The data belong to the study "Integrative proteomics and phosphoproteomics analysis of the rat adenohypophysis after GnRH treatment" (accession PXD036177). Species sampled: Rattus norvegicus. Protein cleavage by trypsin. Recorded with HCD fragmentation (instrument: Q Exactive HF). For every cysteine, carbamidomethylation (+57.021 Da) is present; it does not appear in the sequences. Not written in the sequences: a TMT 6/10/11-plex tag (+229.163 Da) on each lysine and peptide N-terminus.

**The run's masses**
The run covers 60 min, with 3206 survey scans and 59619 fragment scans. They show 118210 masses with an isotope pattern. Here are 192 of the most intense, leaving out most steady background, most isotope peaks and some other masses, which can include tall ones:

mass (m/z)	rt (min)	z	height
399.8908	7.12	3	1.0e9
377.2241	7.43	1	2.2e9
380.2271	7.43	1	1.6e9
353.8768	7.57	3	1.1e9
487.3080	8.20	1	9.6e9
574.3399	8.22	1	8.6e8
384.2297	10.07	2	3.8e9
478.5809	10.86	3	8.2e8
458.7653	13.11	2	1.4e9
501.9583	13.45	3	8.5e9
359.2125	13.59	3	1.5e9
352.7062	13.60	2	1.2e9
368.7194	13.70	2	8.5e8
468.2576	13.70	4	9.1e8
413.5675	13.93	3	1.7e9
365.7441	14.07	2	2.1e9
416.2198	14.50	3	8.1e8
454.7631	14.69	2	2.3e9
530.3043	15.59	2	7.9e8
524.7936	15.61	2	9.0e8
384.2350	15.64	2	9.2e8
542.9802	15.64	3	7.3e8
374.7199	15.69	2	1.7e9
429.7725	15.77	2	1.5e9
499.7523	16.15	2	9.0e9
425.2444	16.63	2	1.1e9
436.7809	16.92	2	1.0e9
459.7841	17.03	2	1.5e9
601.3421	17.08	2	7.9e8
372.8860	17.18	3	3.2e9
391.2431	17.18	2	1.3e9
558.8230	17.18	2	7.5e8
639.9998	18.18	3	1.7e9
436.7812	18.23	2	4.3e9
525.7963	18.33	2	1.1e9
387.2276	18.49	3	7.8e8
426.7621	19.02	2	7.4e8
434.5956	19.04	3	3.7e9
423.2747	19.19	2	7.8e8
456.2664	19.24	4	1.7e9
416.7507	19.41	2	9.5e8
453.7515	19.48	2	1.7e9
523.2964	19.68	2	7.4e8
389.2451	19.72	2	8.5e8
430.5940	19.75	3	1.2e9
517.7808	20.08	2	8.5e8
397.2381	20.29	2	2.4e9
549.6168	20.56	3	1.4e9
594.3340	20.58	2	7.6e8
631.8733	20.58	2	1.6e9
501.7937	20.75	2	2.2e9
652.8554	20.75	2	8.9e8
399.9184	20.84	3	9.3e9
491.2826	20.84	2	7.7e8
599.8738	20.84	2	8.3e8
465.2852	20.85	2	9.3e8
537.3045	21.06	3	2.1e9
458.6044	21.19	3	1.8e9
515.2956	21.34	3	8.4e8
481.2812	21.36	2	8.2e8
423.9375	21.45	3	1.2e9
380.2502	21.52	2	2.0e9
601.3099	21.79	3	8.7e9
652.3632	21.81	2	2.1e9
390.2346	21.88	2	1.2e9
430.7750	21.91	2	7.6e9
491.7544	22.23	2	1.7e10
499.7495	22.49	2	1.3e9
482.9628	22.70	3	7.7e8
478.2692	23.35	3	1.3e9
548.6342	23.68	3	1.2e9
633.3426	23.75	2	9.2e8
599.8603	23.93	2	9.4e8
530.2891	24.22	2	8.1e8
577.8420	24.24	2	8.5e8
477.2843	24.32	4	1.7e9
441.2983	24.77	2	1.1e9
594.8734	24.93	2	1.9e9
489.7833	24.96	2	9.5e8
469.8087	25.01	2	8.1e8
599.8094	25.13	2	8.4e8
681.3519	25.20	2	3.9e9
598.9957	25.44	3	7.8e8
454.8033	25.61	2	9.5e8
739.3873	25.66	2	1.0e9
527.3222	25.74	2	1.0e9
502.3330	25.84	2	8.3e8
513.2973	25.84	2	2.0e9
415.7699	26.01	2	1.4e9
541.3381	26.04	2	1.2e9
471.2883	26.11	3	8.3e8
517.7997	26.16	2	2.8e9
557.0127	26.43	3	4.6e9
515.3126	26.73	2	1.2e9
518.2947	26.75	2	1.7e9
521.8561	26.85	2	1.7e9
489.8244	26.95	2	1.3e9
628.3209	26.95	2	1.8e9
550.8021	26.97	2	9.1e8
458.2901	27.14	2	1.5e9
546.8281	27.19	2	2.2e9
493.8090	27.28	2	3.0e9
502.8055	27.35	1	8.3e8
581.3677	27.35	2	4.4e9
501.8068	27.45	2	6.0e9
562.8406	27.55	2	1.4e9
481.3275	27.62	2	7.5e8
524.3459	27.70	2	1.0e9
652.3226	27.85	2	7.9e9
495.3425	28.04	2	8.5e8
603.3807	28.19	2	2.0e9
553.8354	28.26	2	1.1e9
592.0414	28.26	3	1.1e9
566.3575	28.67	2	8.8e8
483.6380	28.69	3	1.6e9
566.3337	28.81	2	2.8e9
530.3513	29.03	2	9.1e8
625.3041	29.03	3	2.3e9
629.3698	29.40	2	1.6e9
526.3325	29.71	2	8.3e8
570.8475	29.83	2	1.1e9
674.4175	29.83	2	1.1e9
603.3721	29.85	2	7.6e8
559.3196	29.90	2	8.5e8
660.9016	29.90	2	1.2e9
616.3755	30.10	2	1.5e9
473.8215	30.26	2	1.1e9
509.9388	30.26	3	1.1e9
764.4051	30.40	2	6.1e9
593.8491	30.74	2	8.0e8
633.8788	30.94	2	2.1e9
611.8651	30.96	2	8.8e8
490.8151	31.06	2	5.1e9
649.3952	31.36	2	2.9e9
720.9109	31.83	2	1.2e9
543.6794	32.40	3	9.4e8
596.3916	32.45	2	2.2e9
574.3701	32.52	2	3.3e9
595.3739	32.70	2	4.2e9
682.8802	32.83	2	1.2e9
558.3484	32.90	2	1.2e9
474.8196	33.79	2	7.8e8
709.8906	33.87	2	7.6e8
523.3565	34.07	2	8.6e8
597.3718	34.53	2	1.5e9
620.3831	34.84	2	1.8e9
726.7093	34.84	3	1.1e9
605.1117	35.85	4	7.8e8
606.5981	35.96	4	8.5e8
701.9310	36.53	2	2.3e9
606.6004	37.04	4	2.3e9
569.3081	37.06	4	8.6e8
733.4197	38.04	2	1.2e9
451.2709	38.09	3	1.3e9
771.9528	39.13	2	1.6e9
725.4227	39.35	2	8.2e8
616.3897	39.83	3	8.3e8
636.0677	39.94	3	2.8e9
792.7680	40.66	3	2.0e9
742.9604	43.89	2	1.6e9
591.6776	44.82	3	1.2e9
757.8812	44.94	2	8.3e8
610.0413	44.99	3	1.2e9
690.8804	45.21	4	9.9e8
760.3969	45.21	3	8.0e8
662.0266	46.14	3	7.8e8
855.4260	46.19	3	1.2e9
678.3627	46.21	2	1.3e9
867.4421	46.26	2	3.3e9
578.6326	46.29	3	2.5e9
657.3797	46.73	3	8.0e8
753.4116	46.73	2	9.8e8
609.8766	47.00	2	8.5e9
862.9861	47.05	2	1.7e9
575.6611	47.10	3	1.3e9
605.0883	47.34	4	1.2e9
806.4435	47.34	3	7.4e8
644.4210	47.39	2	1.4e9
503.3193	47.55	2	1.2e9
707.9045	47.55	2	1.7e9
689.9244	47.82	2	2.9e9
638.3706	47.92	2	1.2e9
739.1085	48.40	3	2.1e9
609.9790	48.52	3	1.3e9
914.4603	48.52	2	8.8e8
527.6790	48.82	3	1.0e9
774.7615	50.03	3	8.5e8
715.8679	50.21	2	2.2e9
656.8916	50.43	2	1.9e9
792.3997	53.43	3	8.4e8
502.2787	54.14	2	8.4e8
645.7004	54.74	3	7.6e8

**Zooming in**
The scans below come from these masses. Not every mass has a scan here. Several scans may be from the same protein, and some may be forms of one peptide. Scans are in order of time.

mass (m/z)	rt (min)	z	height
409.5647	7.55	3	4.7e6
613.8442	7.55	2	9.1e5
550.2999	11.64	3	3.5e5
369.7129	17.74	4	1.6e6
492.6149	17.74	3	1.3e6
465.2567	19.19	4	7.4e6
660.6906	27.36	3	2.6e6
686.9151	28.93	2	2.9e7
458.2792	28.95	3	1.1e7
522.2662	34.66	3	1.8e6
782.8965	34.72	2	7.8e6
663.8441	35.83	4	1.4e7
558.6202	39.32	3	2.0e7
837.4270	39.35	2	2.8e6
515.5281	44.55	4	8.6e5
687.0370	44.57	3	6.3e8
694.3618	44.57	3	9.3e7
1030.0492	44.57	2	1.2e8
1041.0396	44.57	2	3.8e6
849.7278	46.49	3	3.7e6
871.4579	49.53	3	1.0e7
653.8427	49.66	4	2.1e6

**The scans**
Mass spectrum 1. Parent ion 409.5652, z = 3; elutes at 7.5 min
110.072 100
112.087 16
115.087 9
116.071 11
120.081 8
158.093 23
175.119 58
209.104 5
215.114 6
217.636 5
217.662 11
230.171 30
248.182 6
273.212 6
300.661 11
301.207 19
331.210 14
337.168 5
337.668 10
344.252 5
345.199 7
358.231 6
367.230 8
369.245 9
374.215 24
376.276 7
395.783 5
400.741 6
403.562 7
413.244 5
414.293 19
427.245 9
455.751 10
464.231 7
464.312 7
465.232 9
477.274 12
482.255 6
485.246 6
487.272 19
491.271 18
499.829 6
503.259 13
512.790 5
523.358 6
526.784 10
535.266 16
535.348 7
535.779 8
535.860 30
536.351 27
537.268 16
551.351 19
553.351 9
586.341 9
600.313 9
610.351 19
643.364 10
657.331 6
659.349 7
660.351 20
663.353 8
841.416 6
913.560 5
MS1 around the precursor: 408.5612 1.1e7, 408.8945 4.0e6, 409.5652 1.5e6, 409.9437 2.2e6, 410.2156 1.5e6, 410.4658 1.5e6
Ion assignments: {"y1 +R": 175.119, "y4 +GAA": 374.215, "y5 +E": 503.259, "y6 +P": 600.313, "y6^2": 300.661, "y7 +G": 657.331, "y9 +PS": 841.416, "b6^2": 427.245, "b7^2 +G": 455.751, "b8^2 +A": 491.271, "b9^2 +A": 526.784, "y1-NH3": 158.093, "y5-H2O": 485.246, "b4-NH3": 610.351, "prec-H2O^3": 403.562, "imm. R-NH3": 112.087, "whole tag": 230.171}
Likeliest peptide: RPSGPEGAAR
Confidence: very high
Source protein: Polyhomeotic homolog 3 (Phc3, A0A0G2K2B0)

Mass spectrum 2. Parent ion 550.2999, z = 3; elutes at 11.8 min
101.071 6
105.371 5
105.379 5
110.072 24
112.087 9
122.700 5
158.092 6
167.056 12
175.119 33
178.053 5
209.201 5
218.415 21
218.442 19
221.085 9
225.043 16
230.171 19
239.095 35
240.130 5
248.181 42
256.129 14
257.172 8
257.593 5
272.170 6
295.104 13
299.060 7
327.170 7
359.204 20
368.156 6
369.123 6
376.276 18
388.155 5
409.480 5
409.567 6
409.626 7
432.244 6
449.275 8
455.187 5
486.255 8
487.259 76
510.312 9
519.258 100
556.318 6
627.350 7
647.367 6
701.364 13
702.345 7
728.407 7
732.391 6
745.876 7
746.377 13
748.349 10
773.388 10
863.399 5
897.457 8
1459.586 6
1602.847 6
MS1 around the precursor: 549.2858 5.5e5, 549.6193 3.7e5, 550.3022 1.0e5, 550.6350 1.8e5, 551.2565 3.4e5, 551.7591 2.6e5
Ion assignments: no assignments
Likeliest peptide: none found

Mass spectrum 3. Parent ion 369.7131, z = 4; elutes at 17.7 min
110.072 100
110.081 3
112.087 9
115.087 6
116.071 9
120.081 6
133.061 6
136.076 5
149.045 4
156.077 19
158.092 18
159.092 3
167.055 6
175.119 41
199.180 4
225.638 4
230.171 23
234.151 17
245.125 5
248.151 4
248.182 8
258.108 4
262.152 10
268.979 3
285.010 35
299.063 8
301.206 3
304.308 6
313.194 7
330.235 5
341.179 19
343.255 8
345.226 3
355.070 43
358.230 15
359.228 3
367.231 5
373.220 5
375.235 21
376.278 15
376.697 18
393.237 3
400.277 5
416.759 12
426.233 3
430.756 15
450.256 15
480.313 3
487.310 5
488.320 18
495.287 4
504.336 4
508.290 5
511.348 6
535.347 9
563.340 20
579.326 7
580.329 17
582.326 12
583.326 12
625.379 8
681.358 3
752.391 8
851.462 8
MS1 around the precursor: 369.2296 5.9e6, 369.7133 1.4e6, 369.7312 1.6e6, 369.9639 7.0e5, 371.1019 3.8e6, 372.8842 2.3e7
Ion assignments: {"y1 +R": 175.119, "y2 +S": 262.152, "y3 +I": 375.235, "y4 +L": 488.320, "y5 +H": 625.379, "y5^2": 313.194, "b1 +Q": 358.230, "b2 +H": 495.287, "b2^2": 248.151, "b4 +AD": 681.358, "b4^2": 341.179, "b5 +A": 752.391, "b5^2": 376.697, "b6 +V": 851.462, "b6^2": 426.233, "y1-NH3": 158.092, "y2-NH3": 245.125, "a1": 330.235, "int(ADA)": 258.108, "imm. H": 110.072, "imm. R-NH3": 112.087, "whole tag": 230.171}
Likeliest peptide: QHADAVHLISR
Confidence: very high
Source protein: ADAM metallopeptidase domain 23 (Adam23, A0A8I6AMQ9)

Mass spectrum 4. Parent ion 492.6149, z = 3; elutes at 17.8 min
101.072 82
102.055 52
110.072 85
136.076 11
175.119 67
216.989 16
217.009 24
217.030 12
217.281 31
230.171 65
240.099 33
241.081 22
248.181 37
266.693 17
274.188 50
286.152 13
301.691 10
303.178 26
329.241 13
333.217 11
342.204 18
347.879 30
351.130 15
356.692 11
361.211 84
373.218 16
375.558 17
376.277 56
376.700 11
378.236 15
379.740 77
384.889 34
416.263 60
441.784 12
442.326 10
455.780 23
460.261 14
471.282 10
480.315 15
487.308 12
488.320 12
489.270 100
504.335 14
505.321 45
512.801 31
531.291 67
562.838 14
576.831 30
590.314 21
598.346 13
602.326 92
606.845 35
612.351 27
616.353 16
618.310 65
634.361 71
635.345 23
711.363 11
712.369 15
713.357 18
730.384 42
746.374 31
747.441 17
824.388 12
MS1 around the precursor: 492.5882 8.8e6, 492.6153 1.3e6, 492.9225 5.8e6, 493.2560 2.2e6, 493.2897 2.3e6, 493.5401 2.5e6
The same neutral mass as scan 3, at another charge and at about the same time. Recurring here: that scan's b5^2, y1 and y4.
Ion assignments: {"y1 +R": 175.119, "y4 +LIS": 488.320, "b5^2": 376.700, "imm. Q": 101.072, "imm. H": 110.072, "whole tag": 230.171}
Likeliest peptide: QHADAVHLISR
Confidence: low
Lower-ranked matches: MGLIQTADQLR selected as M+1 - very low
More than one sequence is compatible with the scan.
Source protein: ADAM metallopeptidase domain 23 (Adam23, A0A8I6AMQ9), if the peptide is right

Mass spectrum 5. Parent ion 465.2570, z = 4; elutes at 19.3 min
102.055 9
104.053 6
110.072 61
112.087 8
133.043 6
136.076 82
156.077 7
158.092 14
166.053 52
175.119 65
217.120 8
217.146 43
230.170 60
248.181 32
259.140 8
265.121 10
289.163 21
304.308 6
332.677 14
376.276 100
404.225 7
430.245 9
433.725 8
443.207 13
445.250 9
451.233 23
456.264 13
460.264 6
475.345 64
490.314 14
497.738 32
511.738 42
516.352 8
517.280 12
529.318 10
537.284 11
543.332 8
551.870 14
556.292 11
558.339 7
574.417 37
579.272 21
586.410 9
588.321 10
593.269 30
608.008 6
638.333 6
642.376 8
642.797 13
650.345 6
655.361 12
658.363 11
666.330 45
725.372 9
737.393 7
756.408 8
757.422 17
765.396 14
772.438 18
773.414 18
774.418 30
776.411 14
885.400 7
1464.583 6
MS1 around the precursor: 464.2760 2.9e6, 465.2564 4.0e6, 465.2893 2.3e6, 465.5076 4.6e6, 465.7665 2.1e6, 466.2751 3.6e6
Ion assignments: {"y1 +K": 376.276, "y2 +V": 475.345, "y3 +V": 574.417, "b3 +ASE": 517.280, "b4 +A": 588.321, "b5 +H": 725.372, "b6 +C": 885.400, "b6^2": 443.207, "b7^2 +H": 511.738, "b8^2 +Y": 593.269, "b9^2 +V": 642.797, "imm. E": 102.055, "imm. H": 110.072, "imm. C(cam)": 133.043, "imm. Y": 136.076, "whole tag": 230.170}
Likeliest peptide: ASEAHCHYVVVK
Confidence: very high
Source protein: Peroxisomal acyl-coenzyme A oxidase 1 (Acox1, P07872)

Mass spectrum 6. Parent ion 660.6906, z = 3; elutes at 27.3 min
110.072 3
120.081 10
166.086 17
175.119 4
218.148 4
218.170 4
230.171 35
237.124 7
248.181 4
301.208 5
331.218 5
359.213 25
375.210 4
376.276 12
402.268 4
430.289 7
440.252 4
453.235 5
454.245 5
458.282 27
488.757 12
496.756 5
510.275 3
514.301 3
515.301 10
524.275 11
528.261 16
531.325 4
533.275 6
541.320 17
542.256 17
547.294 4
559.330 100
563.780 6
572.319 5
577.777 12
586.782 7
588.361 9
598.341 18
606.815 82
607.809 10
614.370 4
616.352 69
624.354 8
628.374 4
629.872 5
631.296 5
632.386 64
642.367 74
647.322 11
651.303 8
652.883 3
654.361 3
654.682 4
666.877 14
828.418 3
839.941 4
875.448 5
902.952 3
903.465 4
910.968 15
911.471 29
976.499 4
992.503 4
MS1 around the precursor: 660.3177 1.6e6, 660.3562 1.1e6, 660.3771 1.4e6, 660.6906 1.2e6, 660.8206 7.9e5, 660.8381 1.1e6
Ion assignments: {"y1 +K": 376.276, "y4 +CYE": 828.418, "y6^2 +KF": 666.877, "y10^2": 839.941, "b1 +A": 301.208, "b5": 647.322, "prec-H2O^3": 654.361, "prec-NH3^3": 654.682, "imm. F": 120.081, "whole tag": 230.171}
Likeliest peptide: ASGSDKFCYEK selected as M+1
Confidence: very low
Source protein: ADAM metallopeptidase domain 23 (Adam23, A0A8I6AMQ9), if the peptide is right

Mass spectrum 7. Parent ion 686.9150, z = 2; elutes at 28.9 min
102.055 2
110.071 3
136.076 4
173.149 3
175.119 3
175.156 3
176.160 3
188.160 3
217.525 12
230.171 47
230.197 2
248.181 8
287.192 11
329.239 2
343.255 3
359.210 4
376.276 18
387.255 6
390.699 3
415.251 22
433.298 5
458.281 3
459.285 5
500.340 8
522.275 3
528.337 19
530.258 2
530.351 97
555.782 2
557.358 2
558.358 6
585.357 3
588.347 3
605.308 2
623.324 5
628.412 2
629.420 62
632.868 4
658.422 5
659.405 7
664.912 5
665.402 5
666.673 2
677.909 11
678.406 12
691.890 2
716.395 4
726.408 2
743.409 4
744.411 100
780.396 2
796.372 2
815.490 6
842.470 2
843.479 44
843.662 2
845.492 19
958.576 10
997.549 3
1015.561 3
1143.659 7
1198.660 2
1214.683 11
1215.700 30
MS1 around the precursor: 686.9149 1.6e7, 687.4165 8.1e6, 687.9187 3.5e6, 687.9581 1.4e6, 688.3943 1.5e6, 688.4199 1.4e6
Ion assignments: {"y1 +K": 376.276, "y2 +G": 433.298, "y3 +P": 530.351, "y4 +V": 629.420, "y6 +TD": 845.492, "y7 +L": 958.576, "b1 +G": 287.192, "b2 +Q": 415.251, "b3 +L": 528.337, "b5 +TD": 744.411, "b6 +V": 843.479, "b8 +PG": 997.549, "a2": 387.255, "a3": 500.340, "prec-H2O^2": 677.909, "prec-NH3^2": 678.406, "whole tag": 230.171}
Likeliest peptide: GQLTDVPGK
Confidence: very high
Source protein: Lysophospholipid acyltransferase 5 (Lpcat3, Q5FVN0)

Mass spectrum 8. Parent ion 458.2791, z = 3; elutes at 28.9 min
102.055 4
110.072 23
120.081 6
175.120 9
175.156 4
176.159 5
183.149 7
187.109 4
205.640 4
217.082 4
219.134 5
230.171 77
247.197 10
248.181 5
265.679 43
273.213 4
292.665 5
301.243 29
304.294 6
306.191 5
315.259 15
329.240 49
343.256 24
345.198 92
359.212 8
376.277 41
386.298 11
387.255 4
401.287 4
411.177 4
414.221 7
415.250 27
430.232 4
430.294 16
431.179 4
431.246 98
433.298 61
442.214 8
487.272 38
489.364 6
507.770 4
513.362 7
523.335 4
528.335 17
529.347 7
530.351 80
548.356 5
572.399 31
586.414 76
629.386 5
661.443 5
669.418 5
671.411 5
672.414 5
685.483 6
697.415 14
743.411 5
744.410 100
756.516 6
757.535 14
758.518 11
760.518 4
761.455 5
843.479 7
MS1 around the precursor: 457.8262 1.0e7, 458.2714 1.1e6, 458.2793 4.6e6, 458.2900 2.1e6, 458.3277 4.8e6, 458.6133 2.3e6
Same neutral mass as scan 7, at another charge and at about the same time. The peaks in common include that scan's b2, b3, b5, b6, y1, y2 and y3.
Ion assignments: {"y1 +K": 376.277, "y2 +G": 433.298, "y3 +P": 530.351, "y3^2": 265.679, "b2 +GQ": 415.250, "b3 +L": 528.335, "b4 +T": 629.386, "b5 +D": 744.410, "b6 +V": 843.479, "a2": 387.255, "whole tag": 230.171}
Likeliest peptide: GQLTDVPGK
Confidence: very high
Source protein: Lysophospholipid acyltransferase 5 (Lpcat3, Q5FVN0)

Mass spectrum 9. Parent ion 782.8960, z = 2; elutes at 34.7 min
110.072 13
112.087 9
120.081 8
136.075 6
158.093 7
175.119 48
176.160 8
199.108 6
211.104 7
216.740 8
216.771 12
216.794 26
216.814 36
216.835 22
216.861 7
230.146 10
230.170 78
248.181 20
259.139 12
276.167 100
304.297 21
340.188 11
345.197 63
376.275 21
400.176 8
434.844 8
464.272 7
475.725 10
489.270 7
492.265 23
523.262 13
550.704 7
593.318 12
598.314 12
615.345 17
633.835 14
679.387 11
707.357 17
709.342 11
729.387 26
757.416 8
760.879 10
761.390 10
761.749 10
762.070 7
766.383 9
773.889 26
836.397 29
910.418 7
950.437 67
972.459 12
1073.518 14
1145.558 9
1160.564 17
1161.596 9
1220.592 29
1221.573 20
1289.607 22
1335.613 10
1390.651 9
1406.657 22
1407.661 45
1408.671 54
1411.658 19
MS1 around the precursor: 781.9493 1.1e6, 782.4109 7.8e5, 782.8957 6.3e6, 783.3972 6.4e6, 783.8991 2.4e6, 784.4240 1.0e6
Ion assignments: {"y1 +R": 175.119, "y2 +T": 276.167, "y5 +PLE": 615.345, "y6 +N": 729.387, "y8 +NE": 972.459, "y9 +T": 1073.518, "y10 +F": 1220.592, "b1 +D": 345.197, "b2 +F": 492.265, "b3 +T": 593.318, "b4 +N": 707.357, "b5 +E": 836.397, "b6 +N": 950.437, "b8 +PL": 1160.564, "b9 +E": 1289.607, "b10 +T": 1390.651, "y1-NH3": 158.093, "y2-NH3": 259.139, "y5-NH3": 598.314, "a2": 464.272, "prec-H2O^2": 773.889, "int(PLE)": 340.188, "imm. R-NH3": 112.087, "imm. F": 120.081, "whole tag": 230.170}
Likeliest peptide: DFTNENPLETR
Confidence: very high
Source protein: Sodium/potassium-transporting ATPase subunit alpha-1 (Atp1a1, P06685)

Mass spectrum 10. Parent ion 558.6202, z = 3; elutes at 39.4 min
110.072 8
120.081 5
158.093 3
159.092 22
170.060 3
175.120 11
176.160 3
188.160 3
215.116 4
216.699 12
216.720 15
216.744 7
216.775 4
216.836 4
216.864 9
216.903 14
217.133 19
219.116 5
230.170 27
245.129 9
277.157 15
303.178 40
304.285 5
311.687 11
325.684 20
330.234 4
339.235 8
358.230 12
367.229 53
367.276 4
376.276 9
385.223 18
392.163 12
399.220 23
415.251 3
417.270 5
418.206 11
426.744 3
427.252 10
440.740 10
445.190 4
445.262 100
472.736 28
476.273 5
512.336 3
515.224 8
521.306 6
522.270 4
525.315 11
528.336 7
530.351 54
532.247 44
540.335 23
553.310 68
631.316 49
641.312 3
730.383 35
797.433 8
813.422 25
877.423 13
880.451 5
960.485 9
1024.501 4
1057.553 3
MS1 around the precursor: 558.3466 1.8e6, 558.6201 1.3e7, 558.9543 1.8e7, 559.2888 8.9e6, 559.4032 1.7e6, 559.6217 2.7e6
Ion assignments: {"y1 +R": 175.120, "y3 +AG": 303.178, "y4 +D": 418.206, "y5 +N": 532.247, "y6 +V": 631.316, "y7 +V": 730.383, "y8 +M[Oxidation]": 877.423, "y9 +F": 1024.501, "b1 +H": 367.229, "b2 +W": 553.310, "b2^2": 277.157, "b3^2 +P": 325.684, "b4 +F": 797.433, "b4^2": 399.220, "b5^2 +M[Oxidation]": 472.736, "b6^2 +V": 522.270, "y1-NH3": 158.093, "y2-NH3": 215.116, "y5-NH3": 515.224, "y8-CH4SO": 813.422, "y9-CH4SO": 960.485, "a1": 339.235, "a2": 525.315, "int(PF-CO)": 217.133, "int(PF)": 245.129, "int(PFM[Oxidation])": 392.163, "imm. H": 110.072, "imm. F": 120.081, "imm. W": 159.092, "whole tag": 230.170}
Likeliest peptide: HWPFM[Oxidation]VVNDAGR
Confidence: very high
Source protein: Heat shock cognate 71 kDa protein (Hspa8, P63018)

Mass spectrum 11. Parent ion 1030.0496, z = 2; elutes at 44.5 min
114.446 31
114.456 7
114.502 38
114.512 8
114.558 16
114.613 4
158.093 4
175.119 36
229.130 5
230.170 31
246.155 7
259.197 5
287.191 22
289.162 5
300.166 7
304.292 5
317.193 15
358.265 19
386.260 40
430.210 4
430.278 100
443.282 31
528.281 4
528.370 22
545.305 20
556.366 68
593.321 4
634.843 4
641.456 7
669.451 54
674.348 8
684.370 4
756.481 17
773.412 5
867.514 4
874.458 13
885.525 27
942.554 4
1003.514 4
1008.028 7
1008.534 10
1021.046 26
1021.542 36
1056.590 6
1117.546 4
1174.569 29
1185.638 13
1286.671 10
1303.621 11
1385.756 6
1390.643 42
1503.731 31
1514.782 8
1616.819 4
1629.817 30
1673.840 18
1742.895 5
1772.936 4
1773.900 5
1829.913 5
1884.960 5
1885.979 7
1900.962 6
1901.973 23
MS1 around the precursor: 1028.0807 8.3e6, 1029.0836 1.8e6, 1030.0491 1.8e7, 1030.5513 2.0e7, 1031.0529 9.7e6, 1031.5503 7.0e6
Ion assignments: {"y1 +R": 175.119, "y2 +A": 246.155, "y3 +A": 317.193, "y4 +I": 430.278, "y5 +D": 545.305, "y6 +E": 674.348, "y7 +V": 773.412, "y8 +T": 874.458, "y9 +E": 1003.514, "y10 +N": 1117.546, "y11 +G": 1174.569, "y12 +E": 1303.621, "y13 +S": 1390.643, "y14 +I": 1503.731, "y15 +I": 1616.819, "y16 +G": 1673.840, "b1 +G": 287.191, "b2 +V": 386.260, "b3 +G": 443.282, "b4 +I": 556.366, "b5 +I": 669.451, "b6 +S": 756.481, "b7 +E": 885.525, "b8 +G": 942.554, "b9 +N": 1056.590, "b10 +E": 1185.638, "b11 +T": 1286.671, "b12 +V": 1385.756, "b13 +E": 1514.782, "b14 +D": 1629.817, "b15 +I": 1742.895, "b17 +AA": 1884.960, "y1-NH3": 158.093, "y2-NH3": 229.130, "y3-NH3": 300.166, "y5-NH3": 528.281, "b7-H2O": 867.514, "a1": 259.197, "a2": 358.265, "a4": 528.370, "a5": 641.456, "prec-H2O^2": 1021.046, "prec-NH3^2": 1021.542, "whole tag": 230.170, "b17+i": 1885.979}
Likeliest peptide: GVGIISEGNETVEDIAAR
Confidence: very high
Source protein: Sodium/potassium-transporting ATPase subunit alpha-1 (Atp1a1, P06685) (or a close relative)

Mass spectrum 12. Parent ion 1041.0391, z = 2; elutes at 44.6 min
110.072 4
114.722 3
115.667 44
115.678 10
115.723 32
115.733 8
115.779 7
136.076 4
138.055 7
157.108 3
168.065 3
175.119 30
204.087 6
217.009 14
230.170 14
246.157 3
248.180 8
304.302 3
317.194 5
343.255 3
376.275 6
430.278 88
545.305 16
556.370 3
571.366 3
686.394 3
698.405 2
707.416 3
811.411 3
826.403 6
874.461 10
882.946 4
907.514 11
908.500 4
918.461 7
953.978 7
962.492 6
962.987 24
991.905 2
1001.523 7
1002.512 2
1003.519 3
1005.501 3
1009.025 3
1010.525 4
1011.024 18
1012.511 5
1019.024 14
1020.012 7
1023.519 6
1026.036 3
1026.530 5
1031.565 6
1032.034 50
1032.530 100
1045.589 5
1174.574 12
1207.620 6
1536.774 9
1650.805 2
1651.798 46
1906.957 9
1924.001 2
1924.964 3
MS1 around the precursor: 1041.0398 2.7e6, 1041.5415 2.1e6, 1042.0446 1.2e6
Against scan 11, the neutral mass is about 21.98 Da heavier. The peaks in common include scan 11's y1, y2, y3, y4, y5, y8, y9 and y11. Shifted by that mass: scan 11's b7 to 907.514, b10 to 1207.620, b13 to 1536.774, b14 to 1651.798, b17 to 1906.957.
Ion assignments: {"y1 +R": 175.119, "y2 +A": 246.157, "y3 +A": 317.194, "y4 +I": 430.278, "y5 +D": 545.305, "y8 +TVE": 874.461, "y9 +E": 1003.519, "y11 +GN": 1174.574, "b4": 556.370, "b7 +ISE[Cation:Na]": 907.514, "b10 +GNE": 1207.620, "b13 +TVE": 1536.774, "b14 +D": 1651.798, "b17 +IAA": 1906.957, "y1-H2O": 157.108, "prec-H2O^2": 1032.034, "prec-NH3^2": 1032.530, "whole tag": 230.170}
Likeliest peptide: GVGIISEGNETVEDIAAR and a sodium ion in place of a proton (+21.982 Da), position not fixed by the fragments
Confidence: high
Source protein: Sodium/potassium-transporting ATPase subunit alpha-1 (Atp1a1, P06685) (or a close relative)

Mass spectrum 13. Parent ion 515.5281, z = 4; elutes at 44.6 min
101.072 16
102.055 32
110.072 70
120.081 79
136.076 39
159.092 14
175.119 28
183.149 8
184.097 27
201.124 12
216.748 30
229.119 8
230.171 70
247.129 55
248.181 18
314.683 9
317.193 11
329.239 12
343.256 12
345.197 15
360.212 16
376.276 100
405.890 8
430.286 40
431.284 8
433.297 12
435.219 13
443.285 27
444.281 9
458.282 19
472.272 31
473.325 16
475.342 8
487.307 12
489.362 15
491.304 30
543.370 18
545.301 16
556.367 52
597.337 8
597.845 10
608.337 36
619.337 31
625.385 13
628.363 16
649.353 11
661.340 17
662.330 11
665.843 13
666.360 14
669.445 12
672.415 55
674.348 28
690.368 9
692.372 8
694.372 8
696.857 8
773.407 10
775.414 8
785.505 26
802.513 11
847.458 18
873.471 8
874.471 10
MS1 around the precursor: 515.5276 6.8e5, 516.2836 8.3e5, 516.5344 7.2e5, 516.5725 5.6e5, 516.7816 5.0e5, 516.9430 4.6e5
Same neutral mass as scan 11, in a different charge state and at about the same time. Recurring here: scan 11's b4, b5, y1, y3, y5, y6, y7 and y8.
Ion assignments: {"y1 +R": 175.119, "y3 +AA": 317.193, "y5 +DI": 545.301, "y6 +E": 674.348, "y7 +V": 773.407, "y8 +T": 874.471, "b3 +GVG": 443.285, "b4 +I": 556.367, "b5 +I": 669.445, "imm. E": 102.055, "whole tag": 230.171}
Likeliest peptide: GVGIISEGNETVEDIAAR
Confidence: high
Source protein: Sodium/potassium-transporting ATPase subunit alpha-1 (Atp1a1, P06685) (or a close relative)

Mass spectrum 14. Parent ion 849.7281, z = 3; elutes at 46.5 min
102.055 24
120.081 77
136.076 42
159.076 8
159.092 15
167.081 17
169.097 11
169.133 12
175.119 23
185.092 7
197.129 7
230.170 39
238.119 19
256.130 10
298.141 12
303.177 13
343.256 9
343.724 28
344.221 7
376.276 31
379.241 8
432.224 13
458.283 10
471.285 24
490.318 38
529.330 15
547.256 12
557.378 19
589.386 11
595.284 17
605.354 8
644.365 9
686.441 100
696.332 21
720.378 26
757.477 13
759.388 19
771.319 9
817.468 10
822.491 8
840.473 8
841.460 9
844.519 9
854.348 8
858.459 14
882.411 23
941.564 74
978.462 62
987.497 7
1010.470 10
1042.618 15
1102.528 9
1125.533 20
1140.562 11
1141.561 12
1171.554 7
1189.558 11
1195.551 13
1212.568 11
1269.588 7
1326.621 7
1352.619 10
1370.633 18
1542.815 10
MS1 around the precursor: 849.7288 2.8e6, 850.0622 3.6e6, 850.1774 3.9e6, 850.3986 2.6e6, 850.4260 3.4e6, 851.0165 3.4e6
Ion assignments: {"y1 +R": 175.119, "y2 +Q": 303.177, "y3 +E": 432.224, "y4 +Y": 595.284, "y5 +T": 696.332, "y6 +W": 882.411, "y7 +Q": 1010.470, "y9 +GQ": 1195.551, "b2 +WI": 529.330, "b3 +N[Deamidated]": 644.365, "b4 +D": 759.388, "b5 +V": 858.459, "b6 +E": 987.497, "b7 +D": 1102.528, "b8 +S": 1189.558, "b9 +Y": 1352.619, "b8-H2O": 1171.554, "imm. E": 102.055, "imm. Y": 136.076, "imm. W": 159.092, "whole tag": 230.170}
Likeliest peptide: WIN[Deamidated]DVEDSYGQQWTYEQR
Confidence: very high
Source protein: Sodium/potassium-transporting ATPase subunit alpha-1 (Atp1a1, P06685)

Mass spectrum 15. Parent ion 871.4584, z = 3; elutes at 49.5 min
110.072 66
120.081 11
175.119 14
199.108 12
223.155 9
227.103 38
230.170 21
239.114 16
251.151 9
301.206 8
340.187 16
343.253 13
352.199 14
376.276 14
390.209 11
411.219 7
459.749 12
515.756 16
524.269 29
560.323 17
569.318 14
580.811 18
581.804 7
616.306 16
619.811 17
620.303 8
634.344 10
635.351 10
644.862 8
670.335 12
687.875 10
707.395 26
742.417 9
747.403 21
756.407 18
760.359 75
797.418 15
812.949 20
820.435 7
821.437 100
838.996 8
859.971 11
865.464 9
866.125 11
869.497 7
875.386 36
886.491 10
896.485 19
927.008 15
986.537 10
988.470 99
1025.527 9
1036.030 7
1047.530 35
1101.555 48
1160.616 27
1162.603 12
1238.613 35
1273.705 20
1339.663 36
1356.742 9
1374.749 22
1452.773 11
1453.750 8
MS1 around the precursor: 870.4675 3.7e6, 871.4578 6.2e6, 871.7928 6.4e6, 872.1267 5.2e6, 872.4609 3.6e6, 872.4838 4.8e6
Ion assignments: {"y1 +R": 175.119, "y3 +NT": 390.209, "y5 +PE": 616.306, "y7 +GS": 760.359, "y8 +D": 875.386, "y9 +L": 988.470, "y10 +I": 1101.555, "y11 +H": 1238.613, "y11^2": 619.811, "y12 +T": 1339.663, "y12^2": 670.335, "b1 +A": 301.206, "b4 +SAT": 560.323, "b5 +F": 707.395, "b6 +N": 821.437, "b8 +PE": 1047.530, "b9 +L": 1160.616, "b10 +I": 1273.705, "b11 +T": 1374.749, "b12^2 +H": 756.407, "b13^2 +I": 812.949, "b14^2 +L": 869.497, "b15^2 +D": 927.008, "b11-H2O": 1356.742, "b12-H2O^2": 747.403, "int(PE-CO)": 199.108, "int(HI-CO)": 223.155, "int(PE)": 227.103, "int(TH)": 239.114, "int(HI)": 251.151, "int(PEL)": 340.187, "int(ITH)": 352.199, "imm. H": 110.072, "imm. F": 120.081, "whole tag": 230.170}
Likeliest peptide: ASATFNPELITHILDGSPENTR
Confidence: very high
Source protein: Peroxisomal acyl-coenzyme A oxidase 1 (Acox1, P07872)

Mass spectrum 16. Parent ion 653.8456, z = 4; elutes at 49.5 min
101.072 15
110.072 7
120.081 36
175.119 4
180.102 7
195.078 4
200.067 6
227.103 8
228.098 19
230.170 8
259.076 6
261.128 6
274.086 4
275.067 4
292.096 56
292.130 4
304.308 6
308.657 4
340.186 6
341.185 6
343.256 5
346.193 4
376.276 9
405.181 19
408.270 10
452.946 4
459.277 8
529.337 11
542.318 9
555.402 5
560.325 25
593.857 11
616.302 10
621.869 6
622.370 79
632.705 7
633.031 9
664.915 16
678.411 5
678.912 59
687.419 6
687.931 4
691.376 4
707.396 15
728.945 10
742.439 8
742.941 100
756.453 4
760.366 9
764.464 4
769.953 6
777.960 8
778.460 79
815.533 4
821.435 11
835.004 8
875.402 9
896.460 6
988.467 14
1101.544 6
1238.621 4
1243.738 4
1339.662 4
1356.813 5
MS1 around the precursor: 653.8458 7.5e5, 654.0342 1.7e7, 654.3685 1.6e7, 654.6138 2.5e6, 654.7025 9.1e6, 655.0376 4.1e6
Same neutral mass as scan 15, in a different charge state and at about the same time. Shared peaks include scan 15's y1, y5, y7, y8, y9, y10, y11 and y12.
Ion assignments: {"y1 +R": 175.119, "y5": 616.302, "y5^2": 308.657, "y7 +GS": 760.366, "y8 +D": 875.402, "y9 +L": 988.467, "y10 +I": 1101.544, "y11 +H": 1238.621, "y12 +T": 1339.662, "y16^2": 896.460, "b3 +ASA": 459.277, "b4 +T": 560.325, "b5 +F": 707.396, "b6 +N": 821.435, "b4-H2O": 542.318, "int(PEL)": 340.186, "int(PELITH)": 691.376, "imm. H": 110.072, "imm. F": 120.081, "whole tag": 230.170}
Likeliest peptide: ASATFNPELITHILDGSPENTR
Confidence: very high
Source protein: Peroxisomal acyl-coenzyme A oxidase 1 (Acox1, P07872)

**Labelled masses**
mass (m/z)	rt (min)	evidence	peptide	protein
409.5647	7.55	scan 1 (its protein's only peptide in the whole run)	RPSGPEGAAR	Phc3 (rests on one peptide)
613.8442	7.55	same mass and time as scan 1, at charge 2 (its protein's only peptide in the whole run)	RPSGPEGAAR	Phc3 (rests on one peptide)
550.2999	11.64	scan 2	unassigned	-
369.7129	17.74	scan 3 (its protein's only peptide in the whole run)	QHADAVHLISR	Adam23 (rests on one peptide)
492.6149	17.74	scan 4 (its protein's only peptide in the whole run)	QHADAVHLISR (uncertain)	Adam23, if the peptide is right (rests on one peptide)
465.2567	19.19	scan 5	ASEAHCHYVVVK	Acox1
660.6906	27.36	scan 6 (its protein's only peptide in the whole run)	ASGSDKFCYEK selected as M+1 (only a guess)	Adam23, if the peptide is right (rests on one peptide)
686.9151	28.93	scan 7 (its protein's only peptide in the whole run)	GQLTDVPGK	Lpcat3 (rests on one peptide)
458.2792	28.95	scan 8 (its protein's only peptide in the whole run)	GQLTDVPGK	Lpcat3 (rests on one peptide)
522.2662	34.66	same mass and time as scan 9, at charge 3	DFTNENPLETR	Atp1a1
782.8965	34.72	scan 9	DFTNENPLETR	Atp1a1
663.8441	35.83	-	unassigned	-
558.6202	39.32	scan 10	HWPFM[Oxidation]VVNDAGR	Hspa8
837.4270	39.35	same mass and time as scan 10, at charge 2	HWPFM[Oxidation]VVNDAGR	Hspa8
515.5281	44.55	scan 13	GVGIISEGNETVEDIAAR	Atp1a1 (or a close relative)
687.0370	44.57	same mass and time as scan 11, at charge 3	GVGIISEGNETVEDIAAR	Atp1a1 (or a close relative)
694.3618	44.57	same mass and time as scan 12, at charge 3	GVGIISEGNETVEDIAAR with a sodium ion in place of a proton (+21.982 Da) (unlocalised)	Atp1a1 (or a close relative)
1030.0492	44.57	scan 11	GVGIISEGNETVEDIAAR	Atp1a1 (or a close relative)
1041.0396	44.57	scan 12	GVGIISEGNETVEDIAAR plus a sodium ion in place of a proton (+21.982 Da), site not determined	Atp1a1 (or a close relative)
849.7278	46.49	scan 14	WIN[Deamidated]DVEDSYGQQWTYEQR	Atp1a1
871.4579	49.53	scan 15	ASATFNPELITHILDGSPENTR	Acox1
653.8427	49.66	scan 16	ASATFNPELITHILDGSPENTR	Acox1

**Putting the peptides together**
- Scans 5, 15 and 16: 2 peptides of Peroxisomal acyl-coenzyme A oxidase 1 (Acox1, P07872). These scans cover residues 10-31 and 526-537 of its 661 residues.
- Scans 9, 11, 12, 13 and 14: 3 peptides of Sodium/potassium-transporting ATPase subunit alpha-1 (Atp1a1, P06685). These scans cover residues 230-240, 630-647 and 894-911 of its 1023 residues. 1 of the peptides could also come from a close relative.